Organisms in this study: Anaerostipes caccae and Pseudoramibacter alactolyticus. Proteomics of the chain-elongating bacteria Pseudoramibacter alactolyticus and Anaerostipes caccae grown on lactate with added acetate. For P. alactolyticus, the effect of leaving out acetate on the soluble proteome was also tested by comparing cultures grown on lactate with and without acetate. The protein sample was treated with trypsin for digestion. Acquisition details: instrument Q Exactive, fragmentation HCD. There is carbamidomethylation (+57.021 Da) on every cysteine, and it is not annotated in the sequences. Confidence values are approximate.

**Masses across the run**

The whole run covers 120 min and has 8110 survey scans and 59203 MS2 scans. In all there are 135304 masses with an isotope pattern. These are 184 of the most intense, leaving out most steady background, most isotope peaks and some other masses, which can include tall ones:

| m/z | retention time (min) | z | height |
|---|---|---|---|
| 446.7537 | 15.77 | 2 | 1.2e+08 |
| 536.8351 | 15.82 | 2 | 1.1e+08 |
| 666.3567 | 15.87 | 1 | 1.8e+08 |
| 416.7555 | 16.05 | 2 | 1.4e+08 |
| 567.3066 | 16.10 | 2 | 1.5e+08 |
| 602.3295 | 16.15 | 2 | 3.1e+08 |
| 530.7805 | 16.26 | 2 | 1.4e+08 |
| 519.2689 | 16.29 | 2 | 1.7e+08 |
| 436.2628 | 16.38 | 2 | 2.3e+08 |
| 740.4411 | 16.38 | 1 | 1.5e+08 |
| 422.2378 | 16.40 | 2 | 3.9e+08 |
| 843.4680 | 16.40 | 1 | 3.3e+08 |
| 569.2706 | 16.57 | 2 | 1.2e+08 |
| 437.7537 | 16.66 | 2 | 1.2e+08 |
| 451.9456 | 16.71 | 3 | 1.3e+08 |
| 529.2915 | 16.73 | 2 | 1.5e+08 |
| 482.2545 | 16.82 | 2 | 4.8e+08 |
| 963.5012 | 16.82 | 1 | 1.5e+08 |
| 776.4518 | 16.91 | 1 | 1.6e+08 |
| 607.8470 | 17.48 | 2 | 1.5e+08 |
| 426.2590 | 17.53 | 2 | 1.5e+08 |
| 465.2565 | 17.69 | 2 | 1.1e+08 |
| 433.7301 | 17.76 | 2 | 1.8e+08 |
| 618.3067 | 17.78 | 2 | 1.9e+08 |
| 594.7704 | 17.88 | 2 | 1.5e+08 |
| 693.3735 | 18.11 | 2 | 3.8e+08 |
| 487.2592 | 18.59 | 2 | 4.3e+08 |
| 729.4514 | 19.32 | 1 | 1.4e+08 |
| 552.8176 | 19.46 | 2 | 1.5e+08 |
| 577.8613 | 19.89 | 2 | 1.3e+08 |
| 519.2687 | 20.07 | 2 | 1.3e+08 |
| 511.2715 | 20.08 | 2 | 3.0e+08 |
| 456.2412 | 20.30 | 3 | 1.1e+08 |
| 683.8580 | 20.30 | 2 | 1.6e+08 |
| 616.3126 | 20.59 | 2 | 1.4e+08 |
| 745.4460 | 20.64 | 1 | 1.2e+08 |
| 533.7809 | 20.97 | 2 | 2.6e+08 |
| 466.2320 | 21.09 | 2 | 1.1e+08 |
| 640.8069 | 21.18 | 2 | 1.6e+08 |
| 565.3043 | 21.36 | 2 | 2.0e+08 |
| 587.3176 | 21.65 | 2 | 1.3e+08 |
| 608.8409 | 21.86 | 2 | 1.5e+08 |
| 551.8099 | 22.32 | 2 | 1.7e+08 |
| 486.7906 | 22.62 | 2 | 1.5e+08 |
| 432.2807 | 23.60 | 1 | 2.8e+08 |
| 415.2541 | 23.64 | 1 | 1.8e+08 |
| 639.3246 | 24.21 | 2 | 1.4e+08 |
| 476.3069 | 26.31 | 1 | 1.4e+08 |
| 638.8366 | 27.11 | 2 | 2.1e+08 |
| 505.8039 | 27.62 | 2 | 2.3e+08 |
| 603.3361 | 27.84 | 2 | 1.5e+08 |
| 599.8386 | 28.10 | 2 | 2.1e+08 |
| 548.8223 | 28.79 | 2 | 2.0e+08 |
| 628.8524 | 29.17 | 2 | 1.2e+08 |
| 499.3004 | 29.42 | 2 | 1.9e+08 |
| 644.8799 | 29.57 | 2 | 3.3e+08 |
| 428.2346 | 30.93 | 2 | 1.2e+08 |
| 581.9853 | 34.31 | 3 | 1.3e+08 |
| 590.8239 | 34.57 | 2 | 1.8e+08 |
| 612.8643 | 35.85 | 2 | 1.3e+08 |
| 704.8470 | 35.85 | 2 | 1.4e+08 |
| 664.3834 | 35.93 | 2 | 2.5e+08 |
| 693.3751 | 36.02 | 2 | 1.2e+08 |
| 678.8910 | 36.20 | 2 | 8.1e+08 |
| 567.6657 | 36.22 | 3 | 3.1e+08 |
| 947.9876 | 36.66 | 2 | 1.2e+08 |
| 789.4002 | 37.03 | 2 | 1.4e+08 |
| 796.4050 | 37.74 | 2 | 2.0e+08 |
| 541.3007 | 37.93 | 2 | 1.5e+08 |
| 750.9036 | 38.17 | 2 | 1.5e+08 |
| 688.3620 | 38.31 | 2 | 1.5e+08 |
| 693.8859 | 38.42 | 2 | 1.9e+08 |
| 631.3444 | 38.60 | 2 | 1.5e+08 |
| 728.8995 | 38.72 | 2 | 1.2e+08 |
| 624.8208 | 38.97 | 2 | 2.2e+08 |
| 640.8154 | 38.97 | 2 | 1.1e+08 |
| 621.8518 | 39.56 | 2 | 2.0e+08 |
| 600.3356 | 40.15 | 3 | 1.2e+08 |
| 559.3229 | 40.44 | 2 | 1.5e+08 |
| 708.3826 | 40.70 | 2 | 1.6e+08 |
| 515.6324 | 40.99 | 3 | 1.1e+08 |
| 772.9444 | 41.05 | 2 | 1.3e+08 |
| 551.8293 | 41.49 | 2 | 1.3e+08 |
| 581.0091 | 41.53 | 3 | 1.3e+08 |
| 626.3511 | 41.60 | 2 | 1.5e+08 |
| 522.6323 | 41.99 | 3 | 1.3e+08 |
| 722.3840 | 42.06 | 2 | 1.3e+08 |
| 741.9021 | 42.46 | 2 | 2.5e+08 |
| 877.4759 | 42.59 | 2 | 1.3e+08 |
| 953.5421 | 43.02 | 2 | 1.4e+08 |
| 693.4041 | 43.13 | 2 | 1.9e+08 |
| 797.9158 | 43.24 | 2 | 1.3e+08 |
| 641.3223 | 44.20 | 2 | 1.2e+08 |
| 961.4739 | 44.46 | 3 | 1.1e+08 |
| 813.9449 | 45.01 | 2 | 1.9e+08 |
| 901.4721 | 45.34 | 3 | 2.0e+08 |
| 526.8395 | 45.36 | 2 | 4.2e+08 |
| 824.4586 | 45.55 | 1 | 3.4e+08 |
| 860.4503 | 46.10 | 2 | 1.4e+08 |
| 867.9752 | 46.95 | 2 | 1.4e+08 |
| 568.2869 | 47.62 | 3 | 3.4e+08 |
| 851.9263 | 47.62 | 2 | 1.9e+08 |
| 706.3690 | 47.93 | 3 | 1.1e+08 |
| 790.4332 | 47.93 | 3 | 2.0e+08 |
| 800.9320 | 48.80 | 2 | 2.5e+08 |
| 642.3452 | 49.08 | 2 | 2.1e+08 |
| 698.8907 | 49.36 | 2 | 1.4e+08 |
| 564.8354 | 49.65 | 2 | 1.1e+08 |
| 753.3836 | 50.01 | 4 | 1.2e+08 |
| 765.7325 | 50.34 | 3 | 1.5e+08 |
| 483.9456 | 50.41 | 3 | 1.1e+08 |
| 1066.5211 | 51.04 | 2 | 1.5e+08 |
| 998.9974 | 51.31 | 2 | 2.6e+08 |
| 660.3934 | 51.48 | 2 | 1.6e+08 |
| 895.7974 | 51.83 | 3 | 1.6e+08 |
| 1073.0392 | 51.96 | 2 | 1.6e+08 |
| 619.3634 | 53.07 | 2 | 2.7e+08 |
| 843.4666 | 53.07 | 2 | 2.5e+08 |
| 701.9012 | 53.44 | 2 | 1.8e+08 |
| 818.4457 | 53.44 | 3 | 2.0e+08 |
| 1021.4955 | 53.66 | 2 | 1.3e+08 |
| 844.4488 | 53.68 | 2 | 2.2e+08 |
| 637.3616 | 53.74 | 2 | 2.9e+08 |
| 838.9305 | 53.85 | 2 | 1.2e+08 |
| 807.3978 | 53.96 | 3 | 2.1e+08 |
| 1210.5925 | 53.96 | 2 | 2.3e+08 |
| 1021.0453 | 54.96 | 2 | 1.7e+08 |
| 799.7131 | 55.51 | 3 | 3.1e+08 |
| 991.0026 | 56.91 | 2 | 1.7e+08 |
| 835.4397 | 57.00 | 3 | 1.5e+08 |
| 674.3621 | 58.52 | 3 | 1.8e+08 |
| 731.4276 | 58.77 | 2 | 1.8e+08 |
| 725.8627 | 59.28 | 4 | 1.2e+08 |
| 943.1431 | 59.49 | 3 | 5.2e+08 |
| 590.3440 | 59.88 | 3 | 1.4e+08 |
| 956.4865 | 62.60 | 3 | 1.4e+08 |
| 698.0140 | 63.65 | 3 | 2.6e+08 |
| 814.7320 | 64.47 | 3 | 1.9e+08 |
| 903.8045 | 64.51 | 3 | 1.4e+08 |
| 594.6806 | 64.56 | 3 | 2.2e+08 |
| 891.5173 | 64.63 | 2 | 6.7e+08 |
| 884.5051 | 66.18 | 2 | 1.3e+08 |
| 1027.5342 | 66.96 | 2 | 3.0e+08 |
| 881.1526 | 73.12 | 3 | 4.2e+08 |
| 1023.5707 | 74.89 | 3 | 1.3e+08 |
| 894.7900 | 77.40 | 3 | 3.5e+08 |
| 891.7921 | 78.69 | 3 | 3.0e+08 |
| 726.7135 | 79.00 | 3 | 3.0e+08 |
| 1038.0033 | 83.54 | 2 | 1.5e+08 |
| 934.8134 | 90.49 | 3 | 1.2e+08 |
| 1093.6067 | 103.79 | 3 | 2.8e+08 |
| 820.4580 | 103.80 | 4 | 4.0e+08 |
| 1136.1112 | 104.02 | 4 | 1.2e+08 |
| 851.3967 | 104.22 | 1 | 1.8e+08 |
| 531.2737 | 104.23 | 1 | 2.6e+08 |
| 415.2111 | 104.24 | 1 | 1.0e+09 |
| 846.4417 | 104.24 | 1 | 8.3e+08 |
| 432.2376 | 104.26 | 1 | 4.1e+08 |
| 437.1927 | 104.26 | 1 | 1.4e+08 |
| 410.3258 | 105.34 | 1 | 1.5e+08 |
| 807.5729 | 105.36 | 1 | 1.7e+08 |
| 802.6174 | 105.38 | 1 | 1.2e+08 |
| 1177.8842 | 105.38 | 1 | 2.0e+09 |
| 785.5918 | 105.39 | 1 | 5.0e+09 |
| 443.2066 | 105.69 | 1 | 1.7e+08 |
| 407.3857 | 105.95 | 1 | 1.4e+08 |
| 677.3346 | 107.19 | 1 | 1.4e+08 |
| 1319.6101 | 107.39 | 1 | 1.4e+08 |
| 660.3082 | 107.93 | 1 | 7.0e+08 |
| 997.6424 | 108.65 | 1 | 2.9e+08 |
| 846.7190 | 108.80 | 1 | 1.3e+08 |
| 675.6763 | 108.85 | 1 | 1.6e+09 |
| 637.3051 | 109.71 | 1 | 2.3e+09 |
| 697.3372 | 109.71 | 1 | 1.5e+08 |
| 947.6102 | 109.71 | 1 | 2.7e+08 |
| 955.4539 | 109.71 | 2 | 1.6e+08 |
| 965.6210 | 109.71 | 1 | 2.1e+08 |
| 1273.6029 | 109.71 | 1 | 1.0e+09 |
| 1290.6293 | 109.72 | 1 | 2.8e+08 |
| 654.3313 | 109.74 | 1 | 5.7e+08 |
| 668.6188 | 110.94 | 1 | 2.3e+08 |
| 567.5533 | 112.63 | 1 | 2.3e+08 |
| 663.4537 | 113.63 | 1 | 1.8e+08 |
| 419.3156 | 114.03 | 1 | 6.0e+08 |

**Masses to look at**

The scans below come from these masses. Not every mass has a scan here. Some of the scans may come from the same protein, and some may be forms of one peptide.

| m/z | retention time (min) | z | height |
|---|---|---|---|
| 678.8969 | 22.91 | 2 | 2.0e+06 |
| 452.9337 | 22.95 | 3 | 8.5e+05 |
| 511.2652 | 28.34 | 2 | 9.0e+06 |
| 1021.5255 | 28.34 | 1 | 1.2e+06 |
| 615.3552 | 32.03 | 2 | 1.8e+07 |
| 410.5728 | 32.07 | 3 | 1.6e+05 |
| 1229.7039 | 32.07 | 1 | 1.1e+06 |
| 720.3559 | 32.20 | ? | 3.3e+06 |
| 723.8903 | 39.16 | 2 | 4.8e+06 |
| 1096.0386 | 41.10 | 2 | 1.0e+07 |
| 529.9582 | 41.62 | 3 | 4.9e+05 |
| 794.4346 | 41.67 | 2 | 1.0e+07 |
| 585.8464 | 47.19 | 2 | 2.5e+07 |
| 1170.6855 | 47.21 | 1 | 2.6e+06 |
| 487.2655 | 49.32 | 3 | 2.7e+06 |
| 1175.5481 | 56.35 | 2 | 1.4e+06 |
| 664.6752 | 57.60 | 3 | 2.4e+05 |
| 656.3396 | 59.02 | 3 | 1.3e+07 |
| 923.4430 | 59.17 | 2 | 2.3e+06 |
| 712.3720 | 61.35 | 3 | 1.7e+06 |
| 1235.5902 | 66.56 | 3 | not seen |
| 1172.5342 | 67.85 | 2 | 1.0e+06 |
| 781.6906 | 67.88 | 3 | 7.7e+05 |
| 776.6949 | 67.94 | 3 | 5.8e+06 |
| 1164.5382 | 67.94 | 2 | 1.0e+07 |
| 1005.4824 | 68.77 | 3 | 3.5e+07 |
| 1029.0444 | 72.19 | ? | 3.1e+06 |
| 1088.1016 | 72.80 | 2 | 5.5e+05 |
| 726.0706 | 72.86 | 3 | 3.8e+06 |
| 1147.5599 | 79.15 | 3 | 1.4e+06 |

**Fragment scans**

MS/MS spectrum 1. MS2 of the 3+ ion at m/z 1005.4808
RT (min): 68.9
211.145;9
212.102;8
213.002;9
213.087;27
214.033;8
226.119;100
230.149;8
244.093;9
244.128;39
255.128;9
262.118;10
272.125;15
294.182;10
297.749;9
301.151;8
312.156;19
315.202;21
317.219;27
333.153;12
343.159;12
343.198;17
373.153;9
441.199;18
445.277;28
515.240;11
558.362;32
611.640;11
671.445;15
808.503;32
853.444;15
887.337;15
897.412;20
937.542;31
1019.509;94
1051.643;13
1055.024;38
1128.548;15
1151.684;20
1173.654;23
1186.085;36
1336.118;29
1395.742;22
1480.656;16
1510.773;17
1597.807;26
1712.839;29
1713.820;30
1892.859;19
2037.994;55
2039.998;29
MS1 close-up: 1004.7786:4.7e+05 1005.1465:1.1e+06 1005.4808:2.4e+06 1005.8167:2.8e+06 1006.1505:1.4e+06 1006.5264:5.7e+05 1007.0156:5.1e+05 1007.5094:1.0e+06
Candidates:
- ATAVGDEGGFAPDLDSDEDTIEHILQAVK via the M+1 peak, 0.99
Labelled peaks:
int PD	213.087
b3-H2O	226.119
int EGG	244.093
b3	244.128
int GGF	262.118
int VGD	272.125
a4	315.202
y3	317.219
int GGFA	333.153
int AVGD	343.159
b4	343.198
int PDLD	441.199
y4	445.277
b6	515.240
y5	558.362
y6	671.445
y7	808.503
y8	937.542
y18++	1019.509
y19++	1055.024
y20++	1128.548
y10	1151.684
y25++	1336.118
y12	1395.742
y13	1510.773
y14	1597.807
y15	1712.839
y18	2037.994

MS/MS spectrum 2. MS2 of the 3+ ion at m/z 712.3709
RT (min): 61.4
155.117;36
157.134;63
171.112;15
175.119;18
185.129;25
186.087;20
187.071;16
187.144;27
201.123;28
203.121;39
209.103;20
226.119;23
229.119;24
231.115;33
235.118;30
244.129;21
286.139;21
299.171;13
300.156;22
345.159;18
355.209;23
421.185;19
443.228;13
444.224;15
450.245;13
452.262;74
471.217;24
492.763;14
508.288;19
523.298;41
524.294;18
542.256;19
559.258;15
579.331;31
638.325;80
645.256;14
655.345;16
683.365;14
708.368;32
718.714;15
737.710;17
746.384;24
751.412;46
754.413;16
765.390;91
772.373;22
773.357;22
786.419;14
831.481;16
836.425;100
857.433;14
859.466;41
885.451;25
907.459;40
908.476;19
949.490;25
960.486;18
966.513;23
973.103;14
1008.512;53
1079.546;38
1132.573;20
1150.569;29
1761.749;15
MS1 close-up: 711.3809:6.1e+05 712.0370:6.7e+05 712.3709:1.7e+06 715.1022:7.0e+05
Candidates:
- VMAAADAAALVAATAAGEAYAVR via the M+1 peak, 0.99
Labelled peaks:
y1	175.119
a2	203.121
int AAT-H2O	226.119
b2	231.115
int AAT	244.129
int MAAA	345.159
b5	444.224
y4	508.288
b6	559.258
y5	579.331
y6	708.368
y7	765.390
b9	772.373
y8	836.425
b10	885.451
y9	907.459
y20-NH3++	908.476
b11-H2O	966.513
y10	1008.512
y11	1079.546
y12-H2O	1132.573
y12	1150.569

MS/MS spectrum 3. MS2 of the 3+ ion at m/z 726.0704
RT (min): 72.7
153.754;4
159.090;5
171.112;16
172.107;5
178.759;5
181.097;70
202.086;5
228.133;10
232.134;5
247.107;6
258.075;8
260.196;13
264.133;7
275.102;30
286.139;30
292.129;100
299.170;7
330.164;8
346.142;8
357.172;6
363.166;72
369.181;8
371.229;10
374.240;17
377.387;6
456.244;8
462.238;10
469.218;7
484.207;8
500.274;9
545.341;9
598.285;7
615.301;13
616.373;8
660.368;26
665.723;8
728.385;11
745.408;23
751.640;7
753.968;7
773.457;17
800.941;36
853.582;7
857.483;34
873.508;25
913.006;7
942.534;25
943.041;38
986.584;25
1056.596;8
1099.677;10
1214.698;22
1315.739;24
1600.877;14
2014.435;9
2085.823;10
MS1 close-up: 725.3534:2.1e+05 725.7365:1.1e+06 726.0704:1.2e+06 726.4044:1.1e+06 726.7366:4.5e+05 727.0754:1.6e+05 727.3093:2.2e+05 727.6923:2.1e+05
Candidates:
- YQAVLGDLTDLLKEELNIK via the M+1 peak, 0.99
Labelled peaks:
int AV	171.112
int LN	228.133
y2	260.196
a2	264.133
b2-NH3	275.102
int LGD	286.139
b2	292.129
int QAV	299.170
int DLT	330.164
b3-NH3	346.142
b3	363.166
int LKE	371.229
y3	374.240
b4	462.238
int LKEE	500.274
y5	616.373
y6-NH3	728.385
y6	745.408
y14++	800.941
y15++	857.483
y7	873.508
y17++	942.534
y17++ isotope	943.041
y8	986.584
y9	1099.677
y10	1214.698
y11	1315.739
y14	1600.877

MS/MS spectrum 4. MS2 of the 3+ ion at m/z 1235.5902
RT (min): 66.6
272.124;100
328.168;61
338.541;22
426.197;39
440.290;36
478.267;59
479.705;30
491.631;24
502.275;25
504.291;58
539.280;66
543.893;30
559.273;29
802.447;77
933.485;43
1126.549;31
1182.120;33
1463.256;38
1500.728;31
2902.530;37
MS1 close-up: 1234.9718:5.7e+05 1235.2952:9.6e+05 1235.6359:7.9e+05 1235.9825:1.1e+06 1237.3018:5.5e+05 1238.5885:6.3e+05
Candidates:
- MPVPMMNILN[+0.9840]GGAHAANSVDTQEFMIMPVGAPSFK via the M+1 peak, 0.35
- MPVPMMN[+0.9840]ILNGGAHAANSVDTQEFMIMPVGAPSFK via the M+1 peak, 0.10
- MPVPMMNILNGGAHAAN[+0.9840]SVDTQEFMIMPVGAPSFK via the M+1 peak, 0.10
Labelled peaks, assuming the first:
b3	328.168
y4	478.267
y8	802.447
y9	933.485
y29-NH3++	1500.728

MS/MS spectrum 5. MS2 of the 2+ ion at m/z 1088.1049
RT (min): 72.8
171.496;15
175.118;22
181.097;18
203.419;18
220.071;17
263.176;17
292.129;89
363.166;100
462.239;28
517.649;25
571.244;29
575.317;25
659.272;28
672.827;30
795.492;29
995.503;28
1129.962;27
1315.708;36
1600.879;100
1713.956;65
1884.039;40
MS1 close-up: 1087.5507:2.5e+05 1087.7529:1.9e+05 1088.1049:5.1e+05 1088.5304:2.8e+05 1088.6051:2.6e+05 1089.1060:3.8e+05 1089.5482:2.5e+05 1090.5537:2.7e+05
Candidates:
- YQAVLGDLTDLLKEELNIK, 0.60
Labelled peaks:
b2	292.129
b3	363.166
b4	462.239
b5	575.317
y14	1600.879
y15	1713.956

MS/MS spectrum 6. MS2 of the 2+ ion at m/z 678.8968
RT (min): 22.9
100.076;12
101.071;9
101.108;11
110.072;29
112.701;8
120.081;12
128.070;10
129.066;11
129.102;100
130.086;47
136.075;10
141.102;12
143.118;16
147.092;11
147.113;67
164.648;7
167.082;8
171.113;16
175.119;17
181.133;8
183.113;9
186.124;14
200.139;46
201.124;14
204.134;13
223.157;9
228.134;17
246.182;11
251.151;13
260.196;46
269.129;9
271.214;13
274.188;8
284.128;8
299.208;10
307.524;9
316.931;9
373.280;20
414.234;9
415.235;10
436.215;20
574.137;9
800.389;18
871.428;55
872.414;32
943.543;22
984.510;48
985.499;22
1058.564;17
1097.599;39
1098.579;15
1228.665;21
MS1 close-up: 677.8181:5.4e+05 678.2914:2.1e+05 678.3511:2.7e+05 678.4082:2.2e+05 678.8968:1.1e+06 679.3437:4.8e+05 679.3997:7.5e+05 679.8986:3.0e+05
Candidates:
- KGIDGGSANAILIK, 0.99
Labelled peaks:
a1	101.108
y1-H2O	129.102
y1-NH3	130.086
int GI-CO	143.118
y1	147.113
int GI	171.113
b2	186.124
y2	260.196
a3	271.214
b3	299.208
y3	373.280
b4	414.234
b10++	436.215
b9	800.389
b10	871.428
y10	943.543
b11	984.510
y11	1058.564
b12	1097.599
y13	1228.665

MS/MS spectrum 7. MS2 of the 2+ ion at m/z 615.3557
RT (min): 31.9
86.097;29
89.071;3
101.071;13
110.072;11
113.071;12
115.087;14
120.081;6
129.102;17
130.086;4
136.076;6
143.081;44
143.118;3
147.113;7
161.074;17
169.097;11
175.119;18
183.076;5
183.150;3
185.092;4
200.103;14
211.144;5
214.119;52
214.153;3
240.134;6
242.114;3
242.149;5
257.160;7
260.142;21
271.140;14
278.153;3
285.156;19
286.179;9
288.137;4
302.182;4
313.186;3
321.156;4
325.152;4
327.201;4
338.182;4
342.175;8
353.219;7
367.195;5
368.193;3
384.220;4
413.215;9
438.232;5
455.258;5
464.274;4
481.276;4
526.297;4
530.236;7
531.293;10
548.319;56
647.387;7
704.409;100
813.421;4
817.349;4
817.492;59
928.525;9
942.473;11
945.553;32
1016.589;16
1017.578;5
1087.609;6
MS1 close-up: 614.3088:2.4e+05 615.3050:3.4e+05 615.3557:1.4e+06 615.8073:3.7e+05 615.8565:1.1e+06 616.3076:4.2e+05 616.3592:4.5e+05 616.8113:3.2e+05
Candidates:
- AAAAQLGVPLYR, 0.99
Labelled peaks:
imm L/I	86.097
imm Q	101.071
a2	115.087
imm Y	136.076
b2	143.081
y1	175.119
int PL-CO	183.150
int AQ	200.103
int PL	211.144
b3	214.119
int QL	242.149
a4	257.160
int AAQ	271.140
b4	285.156
int AQL	313.186
y2-NH3	321.156
y2	338.182
int AAAQ	342.175
b5	413.215
b6	526.297
y4-NH3	531.293
y4	548.319
y5	647.387
y6	704.409
y7	817.492
y8-NH3	928.525
y8	945.553
y9	1016.589

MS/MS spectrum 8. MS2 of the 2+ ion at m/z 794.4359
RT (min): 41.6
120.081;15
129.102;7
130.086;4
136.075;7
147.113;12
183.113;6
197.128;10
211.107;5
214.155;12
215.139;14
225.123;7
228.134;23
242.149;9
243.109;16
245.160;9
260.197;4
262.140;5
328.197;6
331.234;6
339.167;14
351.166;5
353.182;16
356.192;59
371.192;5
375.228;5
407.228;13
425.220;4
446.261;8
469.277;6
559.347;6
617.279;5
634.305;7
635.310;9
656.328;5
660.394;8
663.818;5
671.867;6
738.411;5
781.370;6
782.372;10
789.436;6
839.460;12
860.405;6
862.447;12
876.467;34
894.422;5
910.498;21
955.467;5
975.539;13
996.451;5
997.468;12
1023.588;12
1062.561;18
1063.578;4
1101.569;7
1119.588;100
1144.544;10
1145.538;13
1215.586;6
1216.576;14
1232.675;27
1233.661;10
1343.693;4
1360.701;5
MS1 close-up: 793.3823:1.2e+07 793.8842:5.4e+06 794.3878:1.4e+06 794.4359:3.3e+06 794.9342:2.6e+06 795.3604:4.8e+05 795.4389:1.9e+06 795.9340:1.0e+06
Candidates:
- LNQIGSVSETLDAIK, 0.99
Labelled peaks:
y1-H2O	129.102
y1-NH3	130.086
y1	147.113
int TL-H2O	197.128
b2-NH3	211.107
int QI-CO	214.155
int TL	215.139
b2	228.134
int QI	242.149
int NQ	243.109
y2	260.197
a3	328.197
y3	331.234
b3-NH3	339.167
b3	356.192
y4	446.261
b4	469.277
y5	559.347
y6	660.394
y13-H2O++	671.867
y7	789.436
y8	876.467
y9	975.539
y10	1062.561
y11-H2O	1101.569
y11	1119.588
y12	1232.675
y13-NH3	1343.693
Probably mixed in: FGGSDTLATSYILSR [z=2] - y6 738.411, y7 839.460, y8 910.498, y9 1023.588

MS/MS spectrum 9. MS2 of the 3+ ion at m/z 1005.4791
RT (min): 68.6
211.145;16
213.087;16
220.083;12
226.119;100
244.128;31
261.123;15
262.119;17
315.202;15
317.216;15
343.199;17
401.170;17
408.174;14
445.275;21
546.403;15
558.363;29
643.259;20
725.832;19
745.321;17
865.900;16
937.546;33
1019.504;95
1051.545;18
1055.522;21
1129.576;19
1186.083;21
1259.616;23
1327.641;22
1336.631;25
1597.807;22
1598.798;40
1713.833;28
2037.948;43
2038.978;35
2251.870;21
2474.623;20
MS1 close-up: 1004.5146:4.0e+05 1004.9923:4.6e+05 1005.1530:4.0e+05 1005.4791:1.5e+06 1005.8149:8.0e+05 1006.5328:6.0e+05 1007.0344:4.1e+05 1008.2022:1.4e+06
Candidates: not identified

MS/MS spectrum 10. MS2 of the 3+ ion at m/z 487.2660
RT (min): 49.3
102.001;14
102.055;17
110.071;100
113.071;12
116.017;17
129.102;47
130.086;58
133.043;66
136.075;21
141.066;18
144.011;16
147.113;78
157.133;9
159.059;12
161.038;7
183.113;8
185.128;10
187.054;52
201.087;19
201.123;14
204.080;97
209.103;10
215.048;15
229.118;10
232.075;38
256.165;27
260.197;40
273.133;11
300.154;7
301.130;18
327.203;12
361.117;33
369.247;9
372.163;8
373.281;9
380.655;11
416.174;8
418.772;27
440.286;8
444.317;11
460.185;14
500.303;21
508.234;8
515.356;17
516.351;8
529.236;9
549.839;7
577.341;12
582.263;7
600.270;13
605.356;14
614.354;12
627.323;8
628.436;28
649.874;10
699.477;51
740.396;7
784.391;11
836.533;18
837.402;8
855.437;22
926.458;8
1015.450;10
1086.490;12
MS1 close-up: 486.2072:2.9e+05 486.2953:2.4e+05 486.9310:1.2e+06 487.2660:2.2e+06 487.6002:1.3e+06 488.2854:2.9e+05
Candidates:
- CAEVYHALAALLK via the M+1 peak, 0.99
Labelled peaks:
imm E	102.055
imm H	110.071
y1-H2O	129.102
y1-NH3	130.086
a1	133.043
imm Y	136.075
y1	147.113
int AL-CO	157.133
int AL	185.128
int AE	201.087
int EV-CO	201.123
a2	204.080
int HA	209.103
int EV	229.118
b2	232.075
int ALA	256.165
y2	260.197
int YH-CO	273.133
int AEV	300.154
int YH	301.130
int ALAA	327.203
b3	361.117
int LAAL	369.247
int YHA	372.163
y3	373.281
b6++	380.655
b7++	416.174
y8++	418.772
y4	444.317
b4	460.185
y9++	500.303
b9++	508.234
y5	515.356
int EVYH	529.236
y10++	549.839
y11-H2O++	605.356
y11++	614.354
y6	628.436
y12++	649.874
y7	699.477
y8	836.533
b9	1015.450
b10	1086.490

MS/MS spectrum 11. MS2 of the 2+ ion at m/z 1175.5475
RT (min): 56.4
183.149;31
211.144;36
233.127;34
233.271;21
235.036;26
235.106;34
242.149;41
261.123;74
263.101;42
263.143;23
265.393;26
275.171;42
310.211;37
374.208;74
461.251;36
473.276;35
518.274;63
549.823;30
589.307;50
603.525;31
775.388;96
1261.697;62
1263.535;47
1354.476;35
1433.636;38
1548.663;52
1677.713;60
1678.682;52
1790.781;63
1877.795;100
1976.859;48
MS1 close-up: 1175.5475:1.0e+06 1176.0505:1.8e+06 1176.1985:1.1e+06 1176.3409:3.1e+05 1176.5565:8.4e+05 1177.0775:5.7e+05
Candidates:
- YPIVSIEDGLDEEDWAGWQK, 0.99
Labelled peaks:
int PI-CO	183.149
int PI	211.144
a2	233.127
b2	261.123
y2	275.171
int PIV	310.211
b3	374.208
y3	461.251
b4	473.276
y4	518.274
y5	589.307
y6	775.388
y10	1263.535
y12	1433.636
y13	1548.663
y14	1677.713
y15	1790.781
y16	1877.795
y17	1976.859

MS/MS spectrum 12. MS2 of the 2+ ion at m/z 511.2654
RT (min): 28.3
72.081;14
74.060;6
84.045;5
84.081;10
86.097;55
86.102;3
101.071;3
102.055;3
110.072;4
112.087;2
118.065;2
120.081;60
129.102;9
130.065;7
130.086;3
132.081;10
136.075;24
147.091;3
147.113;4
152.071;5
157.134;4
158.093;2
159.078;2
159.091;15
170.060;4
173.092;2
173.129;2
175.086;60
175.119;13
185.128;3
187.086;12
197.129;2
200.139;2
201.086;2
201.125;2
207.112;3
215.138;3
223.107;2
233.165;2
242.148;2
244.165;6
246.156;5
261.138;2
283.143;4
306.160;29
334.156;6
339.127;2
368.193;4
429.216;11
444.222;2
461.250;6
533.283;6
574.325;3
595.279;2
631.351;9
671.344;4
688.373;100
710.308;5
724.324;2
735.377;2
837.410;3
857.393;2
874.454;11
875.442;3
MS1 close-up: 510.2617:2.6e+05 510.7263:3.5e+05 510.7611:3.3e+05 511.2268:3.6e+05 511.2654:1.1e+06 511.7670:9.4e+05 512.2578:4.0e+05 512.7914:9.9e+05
Candidates:
- FWGGLNATR, 0.99
Labelled peaks:
imm T	74.060
imm L/I	86.097
imm R-NH3	112.087
imm F	120.081
y1-NH3	158.093
imm W	159.091
int AT	173.092
y1	175.119
a2	306.160
b2	334.156
y8-NH3++	429.216
y4-NH3	444.222
y4	461.250
y5	574.325
y6	631.351
y7-NH3	671.344
y7	688.373
y8	874.454

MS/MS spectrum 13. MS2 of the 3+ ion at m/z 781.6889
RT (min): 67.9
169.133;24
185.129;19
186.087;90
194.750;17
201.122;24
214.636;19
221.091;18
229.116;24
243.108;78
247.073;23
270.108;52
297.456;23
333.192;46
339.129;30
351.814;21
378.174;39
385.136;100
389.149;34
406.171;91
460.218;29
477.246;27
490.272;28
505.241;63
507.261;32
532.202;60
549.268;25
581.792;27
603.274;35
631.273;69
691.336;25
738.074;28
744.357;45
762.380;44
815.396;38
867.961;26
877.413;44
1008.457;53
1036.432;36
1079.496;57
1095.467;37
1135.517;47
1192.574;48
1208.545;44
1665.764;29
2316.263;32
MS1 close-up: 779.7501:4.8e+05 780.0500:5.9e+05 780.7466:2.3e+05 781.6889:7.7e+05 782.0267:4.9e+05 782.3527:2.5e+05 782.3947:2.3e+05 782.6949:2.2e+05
Candidates:
- NAGYVPGDDFVLAM[+15.9949]DAAASEWK, 0.98
Labelled peaks:
int LA	185.129
b2	186.087
int GY	221.091
b3	243.108
int PGD	270.108
y2	333.192
a4	378.174
int PGDD	385.136
b4-NH3	389.149
b4	406.171
a5	477.246
b5	505.241
int PGDDF	532.202
y4	549.268
y5-NH3	603.274
int PGDDFV	631.273
y6	691.336
y7-H2O	744.357
y7	762.380
y8	877.413
b10	1036.432
y20++	1079.496
y10	1095.467
b11	1135.517
y11	1208.545

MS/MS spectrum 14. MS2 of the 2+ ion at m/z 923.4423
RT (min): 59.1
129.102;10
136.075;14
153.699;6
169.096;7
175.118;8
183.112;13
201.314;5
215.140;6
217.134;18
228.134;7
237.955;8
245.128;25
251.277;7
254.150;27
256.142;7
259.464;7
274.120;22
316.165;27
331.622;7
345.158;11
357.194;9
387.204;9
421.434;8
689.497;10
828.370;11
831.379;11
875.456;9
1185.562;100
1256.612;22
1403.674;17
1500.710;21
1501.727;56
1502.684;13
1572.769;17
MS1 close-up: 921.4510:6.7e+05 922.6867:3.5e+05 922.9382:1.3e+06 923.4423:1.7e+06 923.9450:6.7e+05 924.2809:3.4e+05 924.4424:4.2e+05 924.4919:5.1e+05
Candidates:
- LCAPFAPFITEEMYR via the M+1 peak, 0.99
Labelled peaks:
imm Y	136.075
int AP	169.096
y1	175.118
int IT	215.140
int PF-CO	217.134
int PF	245.128
b2	274.120
int APF	316.165
b3	345.158
int APFA	387.204
y6	828.370
y9	1185.562
y10	1256.612
y11	1403.674
y12	1500.710
y12 isotope	1501.727

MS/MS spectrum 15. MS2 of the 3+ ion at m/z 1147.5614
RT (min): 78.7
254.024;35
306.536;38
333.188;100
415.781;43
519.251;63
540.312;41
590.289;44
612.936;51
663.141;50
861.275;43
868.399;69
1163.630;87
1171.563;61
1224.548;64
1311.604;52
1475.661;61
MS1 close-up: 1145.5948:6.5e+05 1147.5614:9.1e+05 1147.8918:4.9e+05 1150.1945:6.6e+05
Candidates:
- AVANIAGPIADAVIGM[+15.9949]DASDIYAVDAAMFAADGTR via the M+1 peak, 0.55
- AVANIAGPIADAVIGMDASDIYAVDAAM[+15.9949]FAADGTR via the M+1 peak, 0.05
Labelled peaks, assuming the first:
y3	333.188
y5	519.251
b6	540.312
y6	590.289
y8	868.399
b13	1163.630

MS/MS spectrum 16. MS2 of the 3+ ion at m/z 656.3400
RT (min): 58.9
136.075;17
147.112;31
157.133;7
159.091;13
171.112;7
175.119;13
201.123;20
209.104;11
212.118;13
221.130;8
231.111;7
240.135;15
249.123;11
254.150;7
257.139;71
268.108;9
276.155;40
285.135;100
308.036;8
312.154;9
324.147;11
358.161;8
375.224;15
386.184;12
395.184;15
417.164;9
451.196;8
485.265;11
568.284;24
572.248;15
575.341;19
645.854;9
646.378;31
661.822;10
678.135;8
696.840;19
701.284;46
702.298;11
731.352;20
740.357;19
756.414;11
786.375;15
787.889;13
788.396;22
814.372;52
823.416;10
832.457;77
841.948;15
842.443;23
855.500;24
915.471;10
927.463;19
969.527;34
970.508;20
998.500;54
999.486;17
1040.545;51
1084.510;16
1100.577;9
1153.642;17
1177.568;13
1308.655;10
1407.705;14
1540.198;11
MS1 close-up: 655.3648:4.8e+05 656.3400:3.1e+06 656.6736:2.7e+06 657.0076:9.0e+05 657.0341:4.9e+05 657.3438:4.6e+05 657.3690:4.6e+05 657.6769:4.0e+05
Candidates:
- HFTADELIAHWASLVEK, 0.99
Labelled peaks:
y1	147.112
imm W	159.091
int SL	201.123
int AH	209.104
int FT-CO	221.130
int FT-H2O	231.111
int FT	249.123
a2	257.139
y2	276.155
b2	285.135
int HW	324.147
int DEL	358.161
y3	375.224
b3	386.184
int AHW	395.184
int TADE	417.164
y8++	485.265
b10++	568.284
b5	572.248
y5	575.341
y6	646.378
b12++	696.840
b6	701.284
b13-H2O++	731.352
b13++	740.357
a7	786.375
b14-H2O++	787.889
b14-H2O++ isotope	788.396
b7	814.372
y7	832.457
y15++	841.948
y15++ isotope	842.443
y16++	915.471
b8	927.463
y8	969.527
a9	970.508
b9	998.500
y9	1040.545
y10	1153.642

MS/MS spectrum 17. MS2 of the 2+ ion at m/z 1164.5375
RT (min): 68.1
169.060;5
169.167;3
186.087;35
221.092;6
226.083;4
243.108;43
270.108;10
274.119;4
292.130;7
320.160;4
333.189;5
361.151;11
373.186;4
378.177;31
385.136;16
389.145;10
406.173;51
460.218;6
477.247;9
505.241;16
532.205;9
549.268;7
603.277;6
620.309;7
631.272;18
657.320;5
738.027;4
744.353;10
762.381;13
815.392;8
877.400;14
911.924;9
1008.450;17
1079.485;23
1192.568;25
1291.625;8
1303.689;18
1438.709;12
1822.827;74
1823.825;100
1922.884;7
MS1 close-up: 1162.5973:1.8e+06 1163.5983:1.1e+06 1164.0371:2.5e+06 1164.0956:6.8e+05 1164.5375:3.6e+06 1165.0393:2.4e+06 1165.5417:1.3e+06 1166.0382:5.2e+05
Candidates:
- NAGYVPGDDFVLAMDAAASEWK via the M+1 peak, 0.99
Labelled peaks:
b2-NH3	169.060
b2	186.087
int GY	221.092
b3-NH3	226.083
b3	243.108
int PGD	270.108
int AGY	292.130
int GYV	320.160
y2	333.189
a4	378.177
int PGDD	385.136
b4-NH3	389.145
b4	406.173
a5	477.247
b5	505.241
int PGDDF	532.205
y4	549.268
y5-NH3	603.277
y5	620.309
int PGDDFV	631.272
y7	762.381
y8	877.400
y17++	911.924
y9	1008.450
y10	1079.485
y11	1192.568
y12	1291.625
y13	1438.709
y17	1822.827
y17 isotope	1823.825

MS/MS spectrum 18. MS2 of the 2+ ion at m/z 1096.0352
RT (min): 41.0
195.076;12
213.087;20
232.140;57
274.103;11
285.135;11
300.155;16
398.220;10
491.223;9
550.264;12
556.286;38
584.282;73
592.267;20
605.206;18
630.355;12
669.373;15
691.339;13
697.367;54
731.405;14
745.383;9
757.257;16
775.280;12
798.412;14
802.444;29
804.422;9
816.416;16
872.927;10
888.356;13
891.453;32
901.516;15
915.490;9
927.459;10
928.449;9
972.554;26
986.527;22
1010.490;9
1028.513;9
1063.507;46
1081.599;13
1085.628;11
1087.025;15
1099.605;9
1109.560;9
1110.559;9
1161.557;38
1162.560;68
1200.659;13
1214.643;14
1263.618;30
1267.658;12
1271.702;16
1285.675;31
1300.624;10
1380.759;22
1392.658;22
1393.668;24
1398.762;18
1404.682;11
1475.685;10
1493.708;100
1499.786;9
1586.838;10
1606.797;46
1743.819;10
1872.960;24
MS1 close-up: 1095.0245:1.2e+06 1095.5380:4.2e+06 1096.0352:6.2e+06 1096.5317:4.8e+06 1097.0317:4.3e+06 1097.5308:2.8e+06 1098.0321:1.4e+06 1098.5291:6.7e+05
Candidates:
- SGETEDTSIADLAVATNAGQIK, 0.90
Labelled peaks:
b3	274.103
y6	630.355
y7	731.405
y8	802.444
y9	901.516
y10	972.554
y11	1085.628
parent-H2O++	1087.025
y12	1200.659
y13	1271.702

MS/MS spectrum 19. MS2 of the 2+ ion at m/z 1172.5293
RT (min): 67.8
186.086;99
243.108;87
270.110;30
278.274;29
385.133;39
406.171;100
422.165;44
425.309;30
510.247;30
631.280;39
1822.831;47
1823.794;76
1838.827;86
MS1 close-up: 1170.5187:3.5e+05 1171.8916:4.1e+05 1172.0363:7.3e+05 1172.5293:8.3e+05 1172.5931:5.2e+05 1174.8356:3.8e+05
Candidates:
- NAGYVPGDDFVLAM[+15.9949]DAAASEWK via the M+1 peak, 0.30
- NAGYVP[+15.9949]GDDFVLAMDAAASEWK via the M+1 peak, 0.25
Labelled peaks, assuming the first:
b2	186.086
b3	243.108
int PGD	270.110
int PGDD	385.133
b4	406.171
y17	1838.827

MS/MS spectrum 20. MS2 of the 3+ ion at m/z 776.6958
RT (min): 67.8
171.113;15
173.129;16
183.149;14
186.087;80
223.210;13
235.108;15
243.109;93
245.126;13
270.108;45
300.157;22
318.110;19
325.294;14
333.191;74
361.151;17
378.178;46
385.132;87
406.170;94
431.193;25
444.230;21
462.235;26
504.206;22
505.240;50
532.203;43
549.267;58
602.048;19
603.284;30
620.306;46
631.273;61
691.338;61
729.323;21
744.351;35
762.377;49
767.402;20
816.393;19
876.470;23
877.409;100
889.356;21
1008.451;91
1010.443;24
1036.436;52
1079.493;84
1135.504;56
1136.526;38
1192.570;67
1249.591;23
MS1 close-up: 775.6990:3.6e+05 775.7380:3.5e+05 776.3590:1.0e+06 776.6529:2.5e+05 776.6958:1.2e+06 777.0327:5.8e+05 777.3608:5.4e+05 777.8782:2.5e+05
Candidates:
- NAGYVPGDDFVLAMDAAASEWK via the M+1 peak, 0.99
Labelled peaks:
b2	186.087
b3	243.109
int PGD	270.108
int AMD	318.110
y2	333.191
a4	378.178
int PGDD	385.132
b4	406.170
int LAMD	431.193
y3	462.235
b5	505.240
int PGDDF	532.203
y4	549.267
y5	620.306
int PGDDFV	631.273
y6	691.338
y7	762.377
y8	877.409
y9	1008.451
b10	1036.436
b11	1135.504
y11	1192.570

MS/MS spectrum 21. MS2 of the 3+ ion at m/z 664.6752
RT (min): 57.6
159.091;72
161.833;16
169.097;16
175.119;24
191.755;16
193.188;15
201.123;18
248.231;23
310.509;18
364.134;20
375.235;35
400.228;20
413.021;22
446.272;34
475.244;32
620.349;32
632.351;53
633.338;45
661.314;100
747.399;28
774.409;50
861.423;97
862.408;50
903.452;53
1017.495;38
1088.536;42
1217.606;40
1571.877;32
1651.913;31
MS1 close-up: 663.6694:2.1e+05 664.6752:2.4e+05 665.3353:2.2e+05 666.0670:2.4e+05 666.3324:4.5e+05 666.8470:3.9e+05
Candidates:
- RFGNWLENLNDWALSR via the M+1 peak, 0.90
Labelled peaks:
imm W	159.091
y1	175.119
int LS	201.123
y3	375.235
y4	446.272
b4	475.244
y5	632.351
b5	661.314
b6	774.409
y7	861.423
b7	903.452
b8	1017.495
y9	1088.536
y10	1217.606

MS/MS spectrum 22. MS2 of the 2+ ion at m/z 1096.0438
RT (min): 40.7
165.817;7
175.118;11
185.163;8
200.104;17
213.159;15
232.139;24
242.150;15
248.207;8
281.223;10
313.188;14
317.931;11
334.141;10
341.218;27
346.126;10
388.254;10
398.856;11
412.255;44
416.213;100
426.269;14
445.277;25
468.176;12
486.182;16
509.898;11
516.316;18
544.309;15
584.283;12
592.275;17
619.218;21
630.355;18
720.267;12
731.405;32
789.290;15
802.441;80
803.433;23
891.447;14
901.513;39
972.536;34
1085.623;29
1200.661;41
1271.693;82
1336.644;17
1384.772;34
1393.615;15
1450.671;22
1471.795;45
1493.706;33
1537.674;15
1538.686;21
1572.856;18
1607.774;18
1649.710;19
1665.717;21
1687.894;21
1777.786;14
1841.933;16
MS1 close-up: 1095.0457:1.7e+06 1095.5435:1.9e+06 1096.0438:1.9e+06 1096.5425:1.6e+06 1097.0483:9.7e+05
The same precursor as scan 18 and at about the same time. Recurring here: that scan's y6, y7, y8, y9, y10, y11, y12 and y13.
Candidates:
- SGETEDTSIADLAVATNAGQIK, 0.99
Labelled peaks:
int QI	242.150
int TED	346.126
y3	388.254
y4	445.277
b5-H2O	486.182
y5	516.316
b6	619.218
y6	630.355
b7	720.267
y7	731.405
b8-H2O	789.290
y8	802.441
y9	901.513
y10	972.536
y11	1085.623
y12	1200.661
y13	1271.693
y14	1384.772
y15	1471.795
y16	1572.856
y17	1687.894

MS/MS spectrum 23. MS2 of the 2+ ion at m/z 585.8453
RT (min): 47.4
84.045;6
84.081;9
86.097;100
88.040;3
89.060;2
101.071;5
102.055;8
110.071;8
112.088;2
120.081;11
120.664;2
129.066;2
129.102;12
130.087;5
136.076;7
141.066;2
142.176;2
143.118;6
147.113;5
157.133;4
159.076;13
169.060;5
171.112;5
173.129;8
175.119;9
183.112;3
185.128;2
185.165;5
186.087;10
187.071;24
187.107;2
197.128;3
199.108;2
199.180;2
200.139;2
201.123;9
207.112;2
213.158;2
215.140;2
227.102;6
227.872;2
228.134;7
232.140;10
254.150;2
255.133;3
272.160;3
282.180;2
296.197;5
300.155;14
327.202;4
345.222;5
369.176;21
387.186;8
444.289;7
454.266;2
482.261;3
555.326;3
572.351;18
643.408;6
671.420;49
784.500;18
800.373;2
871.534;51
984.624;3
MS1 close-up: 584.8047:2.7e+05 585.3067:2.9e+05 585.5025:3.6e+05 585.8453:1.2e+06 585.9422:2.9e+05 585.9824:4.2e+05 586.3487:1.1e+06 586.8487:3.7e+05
Candidates:
- DALSIVQVIGR, 0.99
Labelled peaks:
imm Q-NH3	84.045
imm L/I	86.097
a1	88.040
imm Q	101.071
imm R-NH3	112.088
int IG-CO	143.118
int AL-CO	157.133
a2	159.076
b2-H2O	169.060
int IG	171.112
int LS-CO	173.129
y1	175.119
int LS-H2O	183.112
int AL	185.128
int IV-CO	185.165
b2	187.071
int VQ-CO	200.139
int LS	201.123
int IV	213.158
int VQ	228.134
y2	232.140
a3	272.160
b3	300.155
int VQV	327.202
y3	345.222
b4-H2O	369.176
b4	387.186
y4	444.289
b5-H2O	482.261
y5-NH3	555.326
y5	572.351
y6	671.420
y7	784.500
y8	871.534
y9	984.624

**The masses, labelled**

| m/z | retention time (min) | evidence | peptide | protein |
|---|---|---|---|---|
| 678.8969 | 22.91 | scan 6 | KGIDGGSANAILIK | eno |
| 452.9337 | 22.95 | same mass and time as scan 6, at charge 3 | KGIDGGSANAILIK | eno |
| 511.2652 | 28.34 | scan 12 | FWGGLNATR | eno |
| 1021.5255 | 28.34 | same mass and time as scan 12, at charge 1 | FWGGLNATR | eno |
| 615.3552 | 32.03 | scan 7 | AAAAQLGVPLYR | eno |
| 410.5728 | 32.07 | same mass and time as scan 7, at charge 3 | AAAAQLGVPLYR | eno |
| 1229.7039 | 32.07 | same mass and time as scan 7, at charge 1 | AAAAQLGVPLYR | eno |
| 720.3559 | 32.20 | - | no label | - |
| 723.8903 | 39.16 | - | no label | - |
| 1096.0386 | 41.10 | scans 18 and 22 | SGETEDTSIADLAVATNAGQIK | eno |
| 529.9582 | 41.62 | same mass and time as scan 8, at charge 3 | LNQIGSVSETLDAIK | eno |
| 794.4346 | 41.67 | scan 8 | LNQIGSVSETLDAIK | eno |
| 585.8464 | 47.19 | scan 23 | DALSIVQVIGR | eno |
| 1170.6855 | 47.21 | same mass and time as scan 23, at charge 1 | DALSIVQVIGR | eno |
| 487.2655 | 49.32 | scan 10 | CAEVYHALAALLK via the M+1 peak | eno |
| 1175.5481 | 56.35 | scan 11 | YPIVSIEDGLDEEDWAGWQK | eno |
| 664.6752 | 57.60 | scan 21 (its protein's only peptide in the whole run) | RFGNWLENLNDWALSR via the M+1 peak | ileS (rests on one peptide) |
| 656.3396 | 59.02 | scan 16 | HFTADELIAHWASLVEK | eno |
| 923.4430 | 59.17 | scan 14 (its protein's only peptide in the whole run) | LCAPFAPFITEEMYR via the M+1 peak | ileS (rests on one peptide) |
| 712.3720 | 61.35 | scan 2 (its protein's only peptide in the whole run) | VMAAADAAALVAATAAGEAYAVR via the M+1 peak | ileS (rests on one peptide) |
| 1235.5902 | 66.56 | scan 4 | MPVPMMNILN[+0.9840]GGAHAANSVDTQEFMIMPVGAPSFK via the M+1 peak (only a guess) | eno, if the peptide is right |
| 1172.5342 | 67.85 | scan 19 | NAGYVPGDDFVLAM[+15.9949]DAAASEWK via the M+1 peak (only a guess) | eno, if the peptide is right |
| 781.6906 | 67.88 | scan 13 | NAGYVPGDDFVLAM[+15.9949]DAAASEWK | eno |
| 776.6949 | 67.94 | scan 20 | NAGYVPGDDFVLAMDAAASEWK via the M+1 peak | eno |
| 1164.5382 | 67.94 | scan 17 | NAGYVPGDDFVLAMDAAASEWK via the M+1 peak | eno |
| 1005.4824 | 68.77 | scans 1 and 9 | ATAVGDEGGFAPDLDSDEDTIEHILQAVK via the M+1 peak | eno |
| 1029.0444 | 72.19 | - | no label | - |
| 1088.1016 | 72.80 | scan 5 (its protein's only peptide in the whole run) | YQAVLGDLTDLLKEELNIK (uncertain) | ileS, if the peptide is right (rests on one peptide) |
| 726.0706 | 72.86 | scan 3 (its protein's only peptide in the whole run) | YQAVLGDLTDLLKEELNIK via the M+1 peak | ileS (rests on one peptide) |
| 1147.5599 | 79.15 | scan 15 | AVANIAGPIADAVIGM[+15.9949]DASDIYAVDAAMFAADGTR via the M+1 peak (uncertain) | eno, if the peptide is right |

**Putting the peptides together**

- Scans 1, 6, 7, 8, 10, 11, 12, 13, 16, 17, 18, 20, 22 and 23: 11 peptides of Enolase (eno, E6MHG6). These scans cover residues 6-16, 127-147, 188-200, 205-255, 272-308, 334-362 and 377-398 of its 432 residues. Scans 4, 15 and 19 may belong here too.
- Scans 2, 3, 14 and 21: 4 peptides of Isoleucine--tRNA ligase (ileS, E6MJP1). These scans cover residues 435-450, 764-778, 841-859 and 896-918 of its 1042 residues. Scan 5 may belong here too.